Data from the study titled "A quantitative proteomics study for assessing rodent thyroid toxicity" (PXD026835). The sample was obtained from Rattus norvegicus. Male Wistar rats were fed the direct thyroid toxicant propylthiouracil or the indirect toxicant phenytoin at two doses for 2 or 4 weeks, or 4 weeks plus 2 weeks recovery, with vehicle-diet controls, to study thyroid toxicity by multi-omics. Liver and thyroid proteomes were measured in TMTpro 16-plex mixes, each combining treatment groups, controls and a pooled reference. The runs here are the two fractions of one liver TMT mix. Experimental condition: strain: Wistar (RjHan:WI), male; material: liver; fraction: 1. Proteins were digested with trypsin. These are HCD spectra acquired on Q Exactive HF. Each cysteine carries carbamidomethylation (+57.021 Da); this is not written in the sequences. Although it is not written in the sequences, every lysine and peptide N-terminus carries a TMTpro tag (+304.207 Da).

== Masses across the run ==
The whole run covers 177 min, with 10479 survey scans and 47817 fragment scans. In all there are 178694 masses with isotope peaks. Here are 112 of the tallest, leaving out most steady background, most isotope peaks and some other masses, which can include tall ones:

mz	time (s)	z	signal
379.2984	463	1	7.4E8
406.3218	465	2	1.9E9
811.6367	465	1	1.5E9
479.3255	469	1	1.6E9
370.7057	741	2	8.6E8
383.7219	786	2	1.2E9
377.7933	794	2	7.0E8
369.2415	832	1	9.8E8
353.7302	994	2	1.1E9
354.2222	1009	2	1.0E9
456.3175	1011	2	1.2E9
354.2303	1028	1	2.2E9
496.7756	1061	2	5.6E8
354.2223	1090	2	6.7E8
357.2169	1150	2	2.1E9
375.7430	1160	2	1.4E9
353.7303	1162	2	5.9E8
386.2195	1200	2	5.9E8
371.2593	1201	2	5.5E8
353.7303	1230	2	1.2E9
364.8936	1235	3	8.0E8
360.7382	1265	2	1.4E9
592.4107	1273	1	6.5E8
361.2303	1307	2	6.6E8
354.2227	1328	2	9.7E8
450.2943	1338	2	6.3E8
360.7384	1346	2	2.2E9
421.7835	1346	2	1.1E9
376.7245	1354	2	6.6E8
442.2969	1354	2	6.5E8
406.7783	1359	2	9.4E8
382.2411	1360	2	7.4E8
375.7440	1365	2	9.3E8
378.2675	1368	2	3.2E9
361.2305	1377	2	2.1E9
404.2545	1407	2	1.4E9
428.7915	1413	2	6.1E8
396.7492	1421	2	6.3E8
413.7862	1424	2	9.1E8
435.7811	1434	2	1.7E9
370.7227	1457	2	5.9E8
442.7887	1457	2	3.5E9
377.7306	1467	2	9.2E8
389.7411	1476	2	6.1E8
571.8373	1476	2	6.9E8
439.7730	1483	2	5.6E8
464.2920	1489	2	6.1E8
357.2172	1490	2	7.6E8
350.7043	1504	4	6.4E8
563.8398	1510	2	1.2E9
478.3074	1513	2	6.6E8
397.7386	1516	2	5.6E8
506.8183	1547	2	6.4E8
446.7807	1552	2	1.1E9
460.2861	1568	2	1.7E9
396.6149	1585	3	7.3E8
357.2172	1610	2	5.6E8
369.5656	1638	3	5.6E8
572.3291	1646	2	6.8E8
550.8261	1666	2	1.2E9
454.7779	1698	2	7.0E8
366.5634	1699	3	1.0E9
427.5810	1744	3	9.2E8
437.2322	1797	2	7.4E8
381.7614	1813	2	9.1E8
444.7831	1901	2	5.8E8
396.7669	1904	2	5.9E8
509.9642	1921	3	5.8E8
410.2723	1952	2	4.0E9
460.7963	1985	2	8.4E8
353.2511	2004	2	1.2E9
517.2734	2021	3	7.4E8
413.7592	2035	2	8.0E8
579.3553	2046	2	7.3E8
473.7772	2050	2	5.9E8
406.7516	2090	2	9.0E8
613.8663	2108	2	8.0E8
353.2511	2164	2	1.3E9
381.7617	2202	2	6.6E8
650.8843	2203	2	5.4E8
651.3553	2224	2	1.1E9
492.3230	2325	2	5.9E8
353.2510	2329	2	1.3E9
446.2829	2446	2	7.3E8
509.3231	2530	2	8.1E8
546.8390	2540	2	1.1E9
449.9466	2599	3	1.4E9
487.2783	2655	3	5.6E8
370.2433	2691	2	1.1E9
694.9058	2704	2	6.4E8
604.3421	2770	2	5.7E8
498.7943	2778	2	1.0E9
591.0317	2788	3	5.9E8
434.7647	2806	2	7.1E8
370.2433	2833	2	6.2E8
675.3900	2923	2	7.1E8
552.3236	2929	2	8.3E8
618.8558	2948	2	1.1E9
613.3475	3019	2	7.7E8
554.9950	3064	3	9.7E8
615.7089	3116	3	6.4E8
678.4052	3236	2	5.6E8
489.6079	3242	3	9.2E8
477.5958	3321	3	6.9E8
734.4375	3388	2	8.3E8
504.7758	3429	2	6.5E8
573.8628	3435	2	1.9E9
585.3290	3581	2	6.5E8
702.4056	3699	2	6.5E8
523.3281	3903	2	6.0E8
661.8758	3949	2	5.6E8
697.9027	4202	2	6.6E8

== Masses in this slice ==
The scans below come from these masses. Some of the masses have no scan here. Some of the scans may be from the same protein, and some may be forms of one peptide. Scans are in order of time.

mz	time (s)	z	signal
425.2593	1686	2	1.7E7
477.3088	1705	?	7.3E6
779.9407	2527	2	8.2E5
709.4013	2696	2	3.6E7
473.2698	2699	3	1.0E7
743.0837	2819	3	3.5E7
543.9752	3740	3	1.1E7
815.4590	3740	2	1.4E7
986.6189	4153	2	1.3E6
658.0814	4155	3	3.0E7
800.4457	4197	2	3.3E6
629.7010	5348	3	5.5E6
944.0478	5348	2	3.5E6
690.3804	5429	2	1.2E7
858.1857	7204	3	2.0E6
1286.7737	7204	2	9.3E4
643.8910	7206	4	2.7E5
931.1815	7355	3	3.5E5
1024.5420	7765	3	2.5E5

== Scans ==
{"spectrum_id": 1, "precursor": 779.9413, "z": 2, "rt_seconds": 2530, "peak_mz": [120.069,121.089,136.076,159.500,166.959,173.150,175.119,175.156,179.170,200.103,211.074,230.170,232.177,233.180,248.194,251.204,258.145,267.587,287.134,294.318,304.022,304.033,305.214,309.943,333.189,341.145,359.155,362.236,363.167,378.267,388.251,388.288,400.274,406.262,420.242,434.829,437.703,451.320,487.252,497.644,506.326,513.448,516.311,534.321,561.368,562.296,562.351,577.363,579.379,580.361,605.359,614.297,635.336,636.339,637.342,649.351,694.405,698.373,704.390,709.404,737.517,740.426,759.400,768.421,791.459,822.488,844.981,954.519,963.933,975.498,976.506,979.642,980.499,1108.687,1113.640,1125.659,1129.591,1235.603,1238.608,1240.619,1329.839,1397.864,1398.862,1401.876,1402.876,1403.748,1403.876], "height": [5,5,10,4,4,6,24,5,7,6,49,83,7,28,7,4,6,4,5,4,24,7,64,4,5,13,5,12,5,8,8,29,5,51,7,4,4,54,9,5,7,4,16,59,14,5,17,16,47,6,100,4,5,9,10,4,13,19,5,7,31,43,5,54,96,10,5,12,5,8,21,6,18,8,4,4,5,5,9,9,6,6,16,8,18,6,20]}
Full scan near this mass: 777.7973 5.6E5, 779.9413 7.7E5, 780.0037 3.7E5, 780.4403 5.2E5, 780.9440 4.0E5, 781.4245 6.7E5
Rank 1: TQAYPDQK, firm, 99%
Explained peaks: immonium Y (136.076), internal-QA (200.103), whole tag (305.214), internal-PDQ (341.145), internal-QAY (363.167), a1 (378.267), b1 (406.262), y1 (451.320), a2 (506.326), b2-H2O (516.311), b2 (534.321), y2-H2O (561.368), y2-NH3 (562.351), a3 (577.363), y2 (579.379), b3 (605.359), y3 (694.405), a4 (740.426), b4 (768.421), y4 (791.459), y5 (954.519), b6 (980.499)

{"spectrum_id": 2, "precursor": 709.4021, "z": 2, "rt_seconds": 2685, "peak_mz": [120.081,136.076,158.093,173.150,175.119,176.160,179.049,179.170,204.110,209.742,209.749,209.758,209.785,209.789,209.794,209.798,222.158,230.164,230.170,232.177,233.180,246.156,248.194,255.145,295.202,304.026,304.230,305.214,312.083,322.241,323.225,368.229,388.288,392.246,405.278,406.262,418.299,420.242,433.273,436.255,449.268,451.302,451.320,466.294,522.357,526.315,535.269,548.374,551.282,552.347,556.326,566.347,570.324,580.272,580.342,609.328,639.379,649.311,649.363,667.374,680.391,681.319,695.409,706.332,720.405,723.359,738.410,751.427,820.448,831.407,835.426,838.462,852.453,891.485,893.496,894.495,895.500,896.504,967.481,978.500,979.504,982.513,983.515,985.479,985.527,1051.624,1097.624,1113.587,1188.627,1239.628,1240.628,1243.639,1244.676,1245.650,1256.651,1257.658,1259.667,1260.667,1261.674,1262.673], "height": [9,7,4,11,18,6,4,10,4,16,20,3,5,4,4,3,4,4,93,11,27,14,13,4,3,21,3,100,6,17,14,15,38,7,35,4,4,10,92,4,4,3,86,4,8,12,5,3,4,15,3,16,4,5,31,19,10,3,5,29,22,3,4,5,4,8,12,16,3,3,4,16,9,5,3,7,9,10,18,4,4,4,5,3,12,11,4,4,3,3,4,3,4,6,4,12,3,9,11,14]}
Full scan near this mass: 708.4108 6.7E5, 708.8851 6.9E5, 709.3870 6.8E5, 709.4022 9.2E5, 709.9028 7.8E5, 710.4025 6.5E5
Rank 1: QFSANDK, firm, 99%
Explained peaks: immonium F (120.081), whole tag (305.214), a1 (405.278), b1 (433.273), y1 (451.320), a2 (552.347), y2 (566.347), b2 (580.342), a3 (639.379), b3-H2O (649.363), b3 (667.374), y3 (680.391), b4-H2O (720.405), b4 (738.410), y4 (751.427), y5-H2O (820.448), b5-NH3 (835.426), y5 (838.462), b5 (852.453), b6 (967.481), y6 (985.527)

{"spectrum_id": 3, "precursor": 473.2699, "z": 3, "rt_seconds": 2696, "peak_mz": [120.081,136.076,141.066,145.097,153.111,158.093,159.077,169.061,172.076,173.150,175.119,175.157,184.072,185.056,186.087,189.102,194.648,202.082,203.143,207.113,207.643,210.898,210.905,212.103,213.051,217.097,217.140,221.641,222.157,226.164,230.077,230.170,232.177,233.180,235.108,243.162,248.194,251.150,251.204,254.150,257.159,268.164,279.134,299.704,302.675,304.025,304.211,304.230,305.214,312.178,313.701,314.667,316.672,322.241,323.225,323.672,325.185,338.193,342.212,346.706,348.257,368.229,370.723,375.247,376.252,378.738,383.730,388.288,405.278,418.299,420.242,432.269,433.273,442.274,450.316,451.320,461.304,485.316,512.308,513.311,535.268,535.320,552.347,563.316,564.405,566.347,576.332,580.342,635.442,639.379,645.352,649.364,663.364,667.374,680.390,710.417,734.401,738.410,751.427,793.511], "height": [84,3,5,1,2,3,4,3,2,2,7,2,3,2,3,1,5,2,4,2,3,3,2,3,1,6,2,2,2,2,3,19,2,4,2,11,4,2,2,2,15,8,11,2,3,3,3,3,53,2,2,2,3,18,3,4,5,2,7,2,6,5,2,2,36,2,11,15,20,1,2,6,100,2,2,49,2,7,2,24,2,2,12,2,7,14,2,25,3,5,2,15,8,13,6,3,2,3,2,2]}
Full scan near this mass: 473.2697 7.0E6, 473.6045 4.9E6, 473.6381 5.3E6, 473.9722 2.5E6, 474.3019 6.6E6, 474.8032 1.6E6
Same neutral mass as scan 2, at another charge and at about the same time. Shared peaks include that scan's b1, b2, b3, b4, y1, y2, y3 and y4.
Rank 1: QFSANDK, firm, 99%
Explained peaks: immonium F (120.081), internal-SA-H2O (141.066), internal-AN-CO (158.093), internal-SA (159.077), internal-AN (186.087), internal-ND-CO (202.082), internal-FS-CO (207.113), internal-FS-H2O (217.097), y1++ (226.164), internal-ND (230.077), internal-FS (235.108), whole tag (305.214), a1 (405.278), b1 (433.273), y1 (451.320), a2 (552.347), b2-NH3 (563.316), y2 (566.347), b2 (580.342), a3 (639.379), b3-H2O (649.364), y3-NH3 (663.364), b3 (667.374), y3 (680.390), a4 (710.417), y4-NH3 (734.401), b4 (738.410), y4 (751.427)

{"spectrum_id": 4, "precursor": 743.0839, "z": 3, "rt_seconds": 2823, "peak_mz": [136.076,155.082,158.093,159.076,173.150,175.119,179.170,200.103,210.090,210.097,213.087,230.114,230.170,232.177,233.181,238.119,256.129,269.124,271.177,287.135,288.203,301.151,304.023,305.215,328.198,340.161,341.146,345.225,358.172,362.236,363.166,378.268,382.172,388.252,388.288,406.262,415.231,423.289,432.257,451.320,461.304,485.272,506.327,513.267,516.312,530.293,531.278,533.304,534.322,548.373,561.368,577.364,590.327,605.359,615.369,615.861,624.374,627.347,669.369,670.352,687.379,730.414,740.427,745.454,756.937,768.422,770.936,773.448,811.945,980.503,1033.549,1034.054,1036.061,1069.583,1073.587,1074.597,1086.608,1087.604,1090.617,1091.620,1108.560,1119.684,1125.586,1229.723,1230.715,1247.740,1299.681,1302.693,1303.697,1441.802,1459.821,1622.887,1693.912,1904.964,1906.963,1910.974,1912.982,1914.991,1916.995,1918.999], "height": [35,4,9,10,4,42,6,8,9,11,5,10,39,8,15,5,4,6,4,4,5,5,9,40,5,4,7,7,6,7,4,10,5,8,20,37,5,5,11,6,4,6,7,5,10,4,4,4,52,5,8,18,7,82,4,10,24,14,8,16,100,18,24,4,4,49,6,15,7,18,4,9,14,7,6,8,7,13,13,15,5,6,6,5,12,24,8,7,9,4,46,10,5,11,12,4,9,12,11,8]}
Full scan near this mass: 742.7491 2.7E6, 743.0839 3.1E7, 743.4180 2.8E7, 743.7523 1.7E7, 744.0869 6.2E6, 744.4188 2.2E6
Compared with scan 1, the neutral mass is about 668.36 Da heavier. The peaks in common include scan 1's b1, b2, b3, b4 and b6. Shifted by that mass: that scan's y1 to 1119.684 (y8 here), y2 to 1247.740 (y9 here), y4 to 1459.821 (y11 here), y5 to 1622.887 (y12 here).
Rank 1: TQAYPDQKPGTSGLR, firm, 99%
Explained peaks: immonium Y (136.076), internal-PG (155.082), y1-NH3 (158.093), internal-GT (159.076), y1 (175.119), internal-QA (200.103), internal-PD (213.087), internal-PGT-H2O (238.119), internal-PGT (256.129), y2-NH3 (271.177), y2 (288.203), whole tag (305.215), y3-NH3 (328.198), internal-PDQ (341.146), y3 (345.225), internal-QAY (363.166), a1 (378.268), b1 (406.262), y4-NH3 (415.231), y4 (432.257), a2 (506.327), internal-PGTSGL (513.267), b2-H2O (516.312), y5 (533.304), b2 (534.322), internal-QK (561.368), a3 (577.364), y6 (590.327), b3 (605.359), y9-H2O++ (615.369), y9-NH3++ (615.861), y9++ (624.374), y7-H2O (669.369), y7-NH3 (670.352), y7 (687.379), y11++ (730.414), a4 (740.427), b4 (768.422), b8++ (770.936), internal-PDQK (773.448), y12++ (811.945), b6 (980.503), b7 (1108.560), y8 (1119.684), y9-H2O (1229.723), y9-NH3 (1230.715), y9 (1247.740), y11-H2O (1441.802), y11 (1459.821), y12 (1622.887), y13 (1693.912)

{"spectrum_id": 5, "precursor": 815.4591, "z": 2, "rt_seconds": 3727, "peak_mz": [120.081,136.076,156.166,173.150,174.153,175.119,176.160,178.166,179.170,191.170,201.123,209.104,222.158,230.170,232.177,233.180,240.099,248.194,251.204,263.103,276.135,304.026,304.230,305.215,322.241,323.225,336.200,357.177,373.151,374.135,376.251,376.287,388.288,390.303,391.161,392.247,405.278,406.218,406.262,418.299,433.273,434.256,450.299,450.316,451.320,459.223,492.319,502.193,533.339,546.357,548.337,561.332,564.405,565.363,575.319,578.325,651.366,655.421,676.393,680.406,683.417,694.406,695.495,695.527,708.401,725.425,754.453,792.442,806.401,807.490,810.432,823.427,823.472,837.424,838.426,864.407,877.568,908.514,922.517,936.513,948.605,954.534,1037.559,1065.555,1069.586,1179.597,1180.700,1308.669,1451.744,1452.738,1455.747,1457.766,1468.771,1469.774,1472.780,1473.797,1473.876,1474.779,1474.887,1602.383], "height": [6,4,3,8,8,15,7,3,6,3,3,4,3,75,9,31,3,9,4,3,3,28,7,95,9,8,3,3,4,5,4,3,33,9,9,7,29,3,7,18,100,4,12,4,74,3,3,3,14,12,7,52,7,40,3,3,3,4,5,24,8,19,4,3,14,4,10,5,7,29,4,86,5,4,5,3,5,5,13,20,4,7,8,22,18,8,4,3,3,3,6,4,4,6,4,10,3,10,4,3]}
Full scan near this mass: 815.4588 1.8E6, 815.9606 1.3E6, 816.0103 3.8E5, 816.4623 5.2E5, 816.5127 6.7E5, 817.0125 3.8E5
Rank 1: QQFDLENK, firm, 99%
Explained peaks: immonium F (120.081), internal-FD (263.103), internal-QF (276.135), whole tag (305.215), internal-LEN (357.177), internal-QFD (391.161), a1 (405.278), b1 (433.273), y1 (451.320), a2 (533.339), y2-NH3 (548.337), b2 (561.332), y2 (565.363), y3-H2O (676.393), a3 (680.406), y3 (694.406), b3 (708.401), b4-NH3 (806.401), y4 (807.490), b4 (823.427), a5 (908.514), y5 (922.517), b5 (936.513), a6 (1037.559), b6 (1065.555), y6 (1069.586), b7 (1179.597)

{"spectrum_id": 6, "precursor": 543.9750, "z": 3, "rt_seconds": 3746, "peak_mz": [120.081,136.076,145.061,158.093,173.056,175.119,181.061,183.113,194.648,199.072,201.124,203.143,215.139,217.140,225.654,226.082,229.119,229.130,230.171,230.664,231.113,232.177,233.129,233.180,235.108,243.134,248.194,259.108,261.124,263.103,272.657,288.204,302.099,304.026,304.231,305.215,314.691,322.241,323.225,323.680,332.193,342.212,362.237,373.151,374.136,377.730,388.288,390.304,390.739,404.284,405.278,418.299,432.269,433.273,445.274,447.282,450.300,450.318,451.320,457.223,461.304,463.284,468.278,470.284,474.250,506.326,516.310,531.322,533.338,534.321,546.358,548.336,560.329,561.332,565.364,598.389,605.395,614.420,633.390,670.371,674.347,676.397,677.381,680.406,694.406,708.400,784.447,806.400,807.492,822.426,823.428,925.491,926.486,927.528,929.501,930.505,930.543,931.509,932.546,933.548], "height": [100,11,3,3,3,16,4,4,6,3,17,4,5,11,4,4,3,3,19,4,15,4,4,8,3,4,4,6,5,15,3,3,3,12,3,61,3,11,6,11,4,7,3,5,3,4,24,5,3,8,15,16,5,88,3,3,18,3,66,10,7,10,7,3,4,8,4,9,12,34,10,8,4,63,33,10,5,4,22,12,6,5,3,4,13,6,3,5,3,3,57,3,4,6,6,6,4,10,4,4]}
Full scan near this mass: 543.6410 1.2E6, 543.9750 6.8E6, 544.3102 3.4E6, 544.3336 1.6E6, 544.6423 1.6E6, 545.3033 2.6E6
The same neutral mass as scan 5, in a different charge state and at about the same time. Recurring here: that scan's b1, b2, b3, b4, y1, y2, y3 and y4.
Rank 1: QQFDLENK, firm, 99%
Explained peaks: immonium F (120.081), internal-DL-CO (201.124), internal-LE-CO (215.139), internal-DL (229.119), internal-FD-CO (235.108), internal-LE (243.134), internal-FD (263.103), whole tag (305.215), a1 (405.278), b1 (433.273), y1 (451.320), a2 (533.338), y2-NH3 (548.336), b2 (561.332), y2 (565.364), y3-H2O (676.397), y3-NH3 (677.381), a3 (680.406), y3 (694.406), b3 (708.400), b4-NH3 (806.400), y4 (807.492), b4 (823.428)

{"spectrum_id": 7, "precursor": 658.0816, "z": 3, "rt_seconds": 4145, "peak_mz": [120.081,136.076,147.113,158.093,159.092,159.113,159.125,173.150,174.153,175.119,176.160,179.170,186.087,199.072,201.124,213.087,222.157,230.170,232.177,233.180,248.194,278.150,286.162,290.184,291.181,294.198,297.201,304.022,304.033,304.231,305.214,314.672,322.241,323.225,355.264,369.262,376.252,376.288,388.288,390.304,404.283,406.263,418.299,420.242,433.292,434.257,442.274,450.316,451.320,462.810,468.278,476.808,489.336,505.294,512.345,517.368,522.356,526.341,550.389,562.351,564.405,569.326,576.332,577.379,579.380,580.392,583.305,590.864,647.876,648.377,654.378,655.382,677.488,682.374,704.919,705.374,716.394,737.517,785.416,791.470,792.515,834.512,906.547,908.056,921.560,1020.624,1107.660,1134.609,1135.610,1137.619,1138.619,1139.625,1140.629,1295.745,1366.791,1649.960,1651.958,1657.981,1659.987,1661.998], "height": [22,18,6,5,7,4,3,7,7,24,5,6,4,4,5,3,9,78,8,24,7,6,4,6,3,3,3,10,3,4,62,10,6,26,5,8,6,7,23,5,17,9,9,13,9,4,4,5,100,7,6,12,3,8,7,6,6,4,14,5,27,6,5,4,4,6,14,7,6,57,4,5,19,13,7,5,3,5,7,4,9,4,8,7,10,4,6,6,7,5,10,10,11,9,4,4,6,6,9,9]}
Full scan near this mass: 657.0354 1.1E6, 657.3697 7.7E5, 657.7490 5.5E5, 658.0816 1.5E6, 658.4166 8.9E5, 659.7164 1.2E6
Rank 1: KQSVEDILK, firm, 99%
Explained peaks: whole tag (305.214), b1++ (369.262), b2++ (433.292), y1 (451.320), b3++ (476.808), b4++ (526.341), y2 (564.405), b5++ (590.864), b6++ (648.377), y3 (677.488), b7++ (704.919), b1 (737.517), y4 (792.515), y5 (921.560), y6 (1020.624), y7 (1107.660), b6 (1295.745)

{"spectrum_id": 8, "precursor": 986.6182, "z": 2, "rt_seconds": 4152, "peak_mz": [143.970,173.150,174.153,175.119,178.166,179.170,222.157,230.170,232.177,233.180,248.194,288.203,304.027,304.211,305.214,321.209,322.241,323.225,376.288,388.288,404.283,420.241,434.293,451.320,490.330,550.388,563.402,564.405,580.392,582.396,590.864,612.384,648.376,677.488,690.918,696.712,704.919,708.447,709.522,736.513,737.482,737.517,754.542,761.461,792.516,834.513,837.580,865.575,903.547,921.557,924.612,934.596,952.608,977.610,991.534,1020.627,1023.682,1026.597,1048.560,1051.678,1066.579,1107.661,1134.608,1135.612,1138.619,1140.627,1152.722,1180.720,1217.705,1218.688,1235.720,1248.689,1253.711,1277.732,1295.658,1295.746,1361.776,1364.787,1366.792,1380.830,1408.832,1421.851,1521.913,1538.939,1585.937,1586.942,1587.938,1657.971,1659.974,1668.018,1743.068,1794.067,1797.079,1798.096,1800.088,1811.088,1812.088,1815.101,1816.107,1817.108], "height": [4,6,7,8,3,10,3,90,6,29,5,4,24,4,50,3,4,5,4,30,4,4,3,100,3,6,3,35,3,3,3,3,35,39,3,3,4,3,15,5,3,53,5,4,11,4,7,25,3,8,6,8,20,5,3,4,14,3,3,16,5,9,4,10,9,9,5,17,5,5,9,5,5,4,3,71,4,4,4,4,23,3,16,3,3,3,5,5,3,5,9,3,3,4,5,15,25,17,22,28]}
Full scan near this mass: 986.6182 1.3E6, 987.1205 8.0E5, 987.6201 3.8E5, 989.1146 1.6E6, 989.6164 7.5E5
The same neutral mass as scan 7, in a different charge state and at about the same time. The peaks in common include scan 7's b7++, y1, y2, y3, y4, y5, y6 and y7.
Rank 1: KQSVEDILK, firm, 99%
Explained peaks: whole tag (305.214), y1-NH3 (434.293), y1 (451.320), y2 (564.405), b5++ (590.864), b6++ (648.376), y3 (677.488), b7++ (704.919), a1 (709.522), b1 (737.517), b8++ (761.461), y4 (792.516), a2 (837.580), b2 (865.575), y5-H2O (903.547), y5 (921.557), a3 (924.612), b3-H2O (934.596), b3 (952.608), precursor-H2O++ (977.610), y6 (1020.627), a4 (1023.682), b4 (1051.678), y7 (1107.661), a5 (1152.722), b5 (1180.720), y8-H2O (1217.705), y8-NH3 (1218.688), y8 (1235.720), b6-H2O (1277.732), b6 (1295.746), a7 (1380.830), b7 (1408.832), b8 (1521.913)

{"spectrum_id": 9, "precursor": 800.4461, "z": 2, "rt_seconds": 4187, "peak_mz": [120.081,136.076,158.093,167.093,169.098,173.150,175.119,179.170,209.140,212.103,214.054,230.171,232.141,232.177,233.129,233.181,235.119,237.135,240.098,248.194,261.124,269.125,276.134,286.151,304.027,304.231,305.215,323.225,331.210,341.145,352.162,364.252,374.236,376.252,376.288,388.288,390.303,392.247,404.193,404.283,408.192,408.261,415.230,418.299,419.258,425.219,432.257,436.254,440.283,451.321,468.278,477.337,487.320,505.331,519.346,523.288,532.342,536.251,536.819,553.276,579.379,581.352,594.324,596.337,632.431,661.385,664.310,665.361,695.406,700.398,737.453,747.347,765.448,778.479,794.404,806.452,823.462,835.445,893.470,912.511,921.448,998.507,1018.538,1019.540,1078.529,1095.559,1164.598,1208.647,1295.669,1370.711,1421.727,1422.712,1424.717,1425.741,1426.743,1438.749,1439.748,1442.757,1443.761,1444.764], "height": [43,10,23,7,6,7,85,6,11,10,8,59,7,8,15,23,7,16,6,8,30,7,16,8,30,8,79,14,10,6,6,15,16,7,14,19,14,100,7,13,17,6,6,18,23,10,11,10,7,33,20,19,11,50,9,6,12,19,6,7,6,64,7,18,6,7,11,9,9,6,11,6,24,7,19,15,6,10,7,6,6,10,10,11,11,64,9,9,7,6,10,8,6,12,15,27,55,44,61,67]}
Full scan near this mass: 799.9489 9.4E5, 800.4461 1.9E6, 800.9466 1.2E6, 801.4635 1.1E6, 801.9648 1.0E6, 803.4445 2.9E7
Rank 1: SIPYFQQTGVR, firm, 99%
Explained peaks: immonium F (120.081), immonium Y (136.076), y1-NH3 (158.093), y1 (175.119), whole tag (305.215), y3 (331.210), a1 (364.252), b1 (392.247), internal-FQQ (404.193), internal-PYF (408.192), y4-NH3 (415.230), y4 (432.257), a2 (477.337), b2-H2O (487.320), b2 (505.331), internal-PYFQ (536.251), internal-PYFQQ (664.310), a4 (737.453), b4 (765.448), y7 (835.445), b5 (912.511), y8 (998.507), y9-NH3 (1078.529), y9 (1095.559), y10 (1208.647)

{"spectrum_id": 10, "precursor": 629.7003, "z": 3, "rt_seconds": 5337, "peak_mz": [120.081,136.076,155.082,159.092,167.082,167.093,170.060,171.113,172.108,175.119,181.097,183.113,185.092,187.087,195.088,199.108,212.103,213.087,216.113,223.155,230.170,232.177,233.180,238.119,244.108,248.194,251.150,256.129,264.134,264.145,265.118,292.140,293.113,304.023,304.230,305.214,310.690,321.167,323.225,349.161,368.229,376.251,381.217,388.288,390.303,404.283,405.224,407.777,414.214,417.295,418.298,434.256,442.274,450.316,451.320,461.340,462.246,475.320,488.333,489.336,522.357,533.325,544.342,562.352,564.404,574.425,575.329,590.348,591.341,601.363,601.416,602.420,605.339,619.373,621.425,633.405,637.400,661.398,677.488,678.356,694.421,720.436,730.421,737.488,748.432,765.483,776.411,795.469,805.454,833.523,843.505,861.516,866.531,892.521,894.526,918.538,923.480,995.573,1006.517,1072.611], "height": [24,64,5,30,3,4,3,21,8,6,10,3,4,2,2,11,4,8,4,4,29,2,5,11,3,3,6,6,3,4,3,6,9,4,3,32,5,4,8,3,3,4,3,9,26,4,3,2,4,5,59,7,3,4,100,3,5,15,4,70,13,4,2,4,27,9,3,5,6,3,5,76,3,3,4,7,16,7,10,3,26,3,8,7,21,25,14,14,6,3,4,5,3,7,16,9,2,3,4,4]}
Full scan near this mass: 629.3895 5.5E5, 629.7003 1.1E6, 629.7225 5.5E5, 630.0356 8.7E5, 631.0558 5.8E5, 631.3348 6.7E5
Rank 1: IALYETPTGWK, firm, 99%
Explained peaks: immonium Y (136.076), immonium W (159.092), internal-TP-CO (171.113), internal-TP-H2O (181.097), internal-TP (199.108), internal-GW-CO (216.113), internal-PTG-H2O (238.119), internal-GW (244.108), internal-PTG (256.129), internal-YE-CO (265.118), internal-YE (293.113), whole tag (305.214), y2-NH3++ (310.690), a1 (390.303), b1 (418.298), y1 (451.320), a2 (461.340), b2 (489.336), a3 (574.425), b3 (602.420), y2 (637.400), y3 (694.421), a4 (737.488), b4 (765.483), y4 (795.469), a5 (866.531), y5 (892.521), b5 (894.526), b6 (995.573)
Further peaks fit a co-eluting peptide: LGWSIGPGHLIK (3+, m/z 629.39): b2 (475.320), y2 (564.404), b3 (661.398), y3 (677.488), b4 (748.432), b5 (861.516), b6 (918.538), b8 (1072.611)

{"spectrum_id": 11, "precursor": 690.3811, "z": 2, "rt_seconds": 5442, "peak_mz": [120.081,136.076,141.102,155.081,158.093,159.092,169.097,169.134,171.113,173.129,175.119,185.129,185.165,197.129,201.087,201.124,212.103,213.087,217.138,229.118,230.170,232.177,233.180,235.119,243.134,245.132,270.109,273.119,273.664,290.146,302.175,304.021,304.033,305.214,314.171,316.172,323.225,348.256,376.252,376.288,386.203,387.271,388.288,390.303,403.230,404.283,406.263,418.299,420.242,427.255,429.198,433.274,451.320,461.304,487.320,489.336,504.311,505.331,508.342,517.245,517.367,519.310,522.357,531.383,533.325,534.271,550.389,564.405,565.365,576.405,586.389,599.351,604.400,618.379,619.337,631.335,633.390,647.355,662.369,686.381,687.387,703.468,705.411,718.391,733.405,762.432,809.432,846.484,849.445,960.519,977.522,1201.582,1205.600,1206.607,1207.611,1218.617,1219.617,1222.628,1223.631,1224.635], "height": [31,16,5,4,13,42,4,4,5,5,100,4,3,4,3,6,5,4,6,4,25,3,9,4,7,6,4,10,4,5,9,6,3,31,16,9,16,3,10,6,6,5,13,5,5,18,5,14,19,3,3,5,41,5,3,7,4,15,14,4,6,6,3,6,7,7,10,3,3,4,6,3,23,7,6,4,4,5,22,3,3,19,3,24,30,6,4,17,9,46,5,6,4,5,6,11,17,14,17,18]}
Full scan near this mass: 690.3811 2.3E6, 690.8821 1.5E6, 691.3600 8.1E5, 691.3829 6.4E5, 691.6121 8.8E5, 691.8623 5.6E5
Rank 1: DLEALMLDR, firm, 99%
Explained peaks: y1-NH3 (158.093), y1 (175.119), y2-NH3 (273.119), y2 (290.146), whole tag (305.214), internal-LEA (314.171), internal-ALM (316.172), y3-NH3 (386.203), y3 (403.230), b1 (420.242), internal-LEAL (427.255), a2 (505.331), y4-NH3 (517.245), b2 (533.325), y4 (534.271), y5 (647.355), b3 (662.369), a4 (705.411), y6 (718.391), b4 (733.405), b5 (846.484), y8 (960.519), b6 (977.522)

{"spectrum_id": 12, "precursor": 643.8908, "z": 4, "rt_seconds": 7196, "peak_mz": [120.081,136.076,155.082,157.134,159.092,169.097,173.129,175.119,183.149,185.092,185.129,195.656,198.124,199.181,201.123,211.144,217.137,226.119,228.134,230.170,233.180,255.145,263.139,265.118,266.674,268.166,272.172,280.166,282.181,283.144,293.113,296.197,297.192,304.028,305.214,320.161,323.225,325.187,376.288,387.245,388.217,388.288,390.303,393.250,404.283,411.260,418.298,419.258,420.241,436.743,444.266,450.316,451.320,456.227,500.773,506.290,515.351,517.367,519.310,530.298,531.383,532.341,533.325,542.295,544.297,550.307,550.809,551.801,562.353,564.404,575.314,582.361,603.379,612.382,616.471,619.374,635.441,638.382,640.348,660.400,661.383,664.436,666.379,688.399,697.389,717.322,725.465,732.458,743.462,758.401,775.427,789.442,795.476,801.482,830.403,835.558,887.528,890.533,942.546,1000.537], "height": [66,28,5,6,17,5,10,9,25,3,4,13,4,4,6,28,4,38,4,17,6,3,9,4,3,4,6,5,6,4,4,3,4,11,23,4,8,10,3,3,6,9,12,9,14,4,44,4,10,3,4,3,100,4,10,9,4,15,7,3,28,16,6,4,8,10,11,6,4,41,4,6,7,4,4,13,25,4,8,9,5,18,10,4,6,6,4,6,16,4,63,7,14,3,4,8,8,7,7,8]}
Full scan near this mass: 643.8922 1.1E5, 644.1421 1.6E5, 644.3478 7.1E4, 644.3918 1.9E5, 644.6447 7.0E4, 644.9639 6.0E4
Rank 1: INQDPQVMLAPLISIALK, firm, 99%
Explained peaks: internal-LAP (282.181), whole tag (305.214), internal-PQV (325.187), a1 (390.303), internal-PLIS (411.260), b1 (418.298), y1 (451.320), internal-PQVM (456.227), b2 (532.341), y2 (564.404), y3 (635.441), internal-PQVMLA (640.348), b3 (660.400), b4-NH3 (758.401), b4 (775.427), y5 (835.558), b6 (1000.537)

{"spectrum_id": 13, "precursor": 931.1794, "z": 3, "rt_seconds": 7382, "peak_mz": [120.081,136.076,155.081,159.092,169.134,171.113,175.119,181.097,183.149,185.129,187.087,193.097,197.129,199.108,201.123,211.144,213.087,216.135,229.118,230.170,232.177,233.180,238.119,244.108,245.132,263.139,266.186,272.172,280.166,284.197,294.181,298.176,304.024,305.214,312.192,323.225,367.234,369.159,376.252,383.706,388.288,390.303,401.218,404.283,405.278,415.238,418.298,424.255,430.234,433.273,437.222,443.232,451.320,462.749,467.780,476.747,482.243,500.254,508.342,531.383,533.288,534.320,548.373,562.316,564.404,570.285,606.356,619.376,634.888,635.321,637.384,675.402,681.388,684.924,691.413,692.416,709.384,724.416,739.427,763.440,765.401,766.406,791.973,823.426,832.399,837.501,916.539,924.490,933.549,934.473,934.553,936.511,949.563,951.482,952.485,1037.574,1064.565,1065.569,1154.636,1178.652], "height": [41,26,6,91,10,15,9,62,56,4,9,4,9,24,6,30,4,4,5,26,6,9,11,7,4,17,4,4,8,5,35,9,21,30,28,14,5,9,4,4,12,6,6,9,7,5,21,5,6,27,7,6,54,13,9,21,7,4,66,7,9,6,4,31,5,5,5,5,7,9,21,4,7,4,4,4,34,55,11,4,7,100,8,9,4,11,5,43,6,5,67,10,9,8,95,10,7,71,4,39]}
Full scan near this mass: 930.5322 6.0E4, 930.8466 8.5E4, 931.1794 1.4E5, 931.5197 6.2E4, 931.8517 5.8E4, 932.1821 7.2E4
Rank 1: unidentified

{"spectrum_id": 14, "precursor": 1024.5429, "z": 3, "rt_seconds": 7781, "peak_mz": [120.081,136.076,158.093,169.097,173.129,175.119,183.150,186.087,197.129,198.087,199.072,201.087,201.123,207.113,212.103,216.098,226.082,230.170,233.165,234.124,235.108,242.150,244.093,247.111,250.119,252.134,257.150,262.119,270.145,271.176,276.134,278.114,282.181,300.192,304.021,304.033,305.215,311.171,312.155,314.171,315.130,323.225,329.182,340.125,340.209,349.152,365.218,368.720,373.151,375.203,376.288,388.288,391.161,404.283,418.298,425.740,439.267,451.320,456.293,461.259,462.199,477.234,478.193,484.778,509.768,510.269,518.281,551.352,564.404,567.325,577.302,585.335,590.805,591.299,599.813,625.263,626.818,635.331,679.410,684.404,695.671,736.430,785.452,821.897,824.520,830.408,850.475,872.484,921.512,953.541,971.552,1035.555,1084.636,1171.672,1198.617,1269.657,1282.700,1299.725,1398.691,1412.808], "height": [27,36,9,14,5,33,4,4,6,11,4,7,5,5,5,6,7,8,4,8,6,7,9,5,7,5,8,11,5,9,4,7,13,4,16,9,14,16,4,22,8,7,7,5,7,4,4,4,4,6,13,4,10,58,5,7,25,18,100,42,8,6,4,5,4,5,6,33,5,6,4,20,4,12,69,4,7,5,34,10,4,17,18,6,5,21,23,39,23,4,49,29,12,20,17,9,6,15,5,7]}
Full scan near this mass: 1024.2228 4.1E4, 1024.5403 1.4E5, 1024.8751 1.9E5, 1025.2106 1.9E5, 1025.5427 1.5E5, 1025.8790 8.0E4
Rank 1: VFQGNANYAENFIQSIVSTVEPALR, firm, 99%
Explained peaks: immonium F (120.081), immonium Y (136.076), y1-NH3 (158.093), internal-PA (169.097), internal-SI-CO (173.129), y1 (175.119), internal-QG (186.087), internal-QS-H2O (198.087), internal-AE (201.087), internal-SI (201.123), internal-YA-CO (207.113), internal-QS (216.098), internal-EN-H2O (226.082), internal-NF-CO (234.124), internal-YA (235.108), internal-IQ (242.150), internal-EN (244.093), internal-NY-CO (250.119), internal-NF (262.119), y2-NH3 (271.176), internal-FQ (276.134), internal-NY (278.114), internal-PAL (282.181), internal-SIV (300.192), whole tag (305.215), internal-IQS-H2O (311.171), internal-AEN (315.130), internal-IQS (329.182), internal-ANY (349.152), internal-ENF-H2O (373.151), internal-NFI (375.203), a1 (376.288), internal-ENF (391.161), b1 (404.283), y4-NH3 (439.267), y4 (456.293), internal-AENF (462.199), internal-NYAE (478.193), b2 (551.352), y5-H2O (567.325), y5 (585.335), b3 (679.410), y6 (684.404), b4 (736.430), y7 (785.452), b5 (850.475), y8 (872.484), b6 (921.512), y9-H2O (953.541), y9 (971.552), b7 (1035.555), y10 (1084.636), y11 (1171.672), b8 (1198.617), b9 (1269.657), y12-NH3 (1282.700), y12 (1299.725), b10 (1398.691), y13 (1412.808)

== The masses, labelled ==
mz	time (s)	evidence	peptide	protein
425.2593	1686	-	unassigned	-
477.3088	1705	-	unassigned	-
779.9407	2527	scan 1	TQAYPDQK	Pgm1
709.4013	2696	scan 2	QFSANDK	Pgm1
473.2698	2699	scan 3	QFSANDK	Pgm1
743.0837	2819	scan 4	TQAYPDQKPGTSGLR	Pgm1
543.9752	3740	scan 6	QQFDLENK	Pgm1
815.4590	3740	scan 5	QQFDLENK	Pgm1
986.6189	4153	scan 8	KQSVEDILK	a variant or close relative of Pgm1
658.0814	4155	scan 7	KQSVEDILK	a variant or close relative of Pgm1
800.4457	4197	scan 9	SIPYFQQTGVR	Pgm1
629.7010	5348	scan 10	IALYETPTGWK	a variant or close relative of Pgm1
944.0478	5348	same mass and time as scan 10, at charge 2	IALYETPTGWK	a variant or close relative of Pgm1
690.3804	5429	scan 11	DLEALMLDR	Pgm1
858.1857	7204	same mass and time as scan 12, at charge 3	INQDPQVMLAPLISIALK	Pgm1
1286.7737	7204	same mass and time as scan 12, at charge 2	INQDPQVMLAPLISIALK	Pgm1
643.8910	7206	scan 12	INQDPQVMLAPLISIALK	Pgm1
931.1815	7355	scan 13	unassigned	-
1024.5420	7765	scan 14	VFQGNANYAENFIQSIVSTVEPALR	Pgm1

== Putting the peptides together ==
- Scans 1, 2, 3, 4, 5, 6, 7, 8, 9, 10, 11, 12 and 14: 10 peptides of Phosphoglucomutase-1 (Pgm1, P38652) or of its close relatives.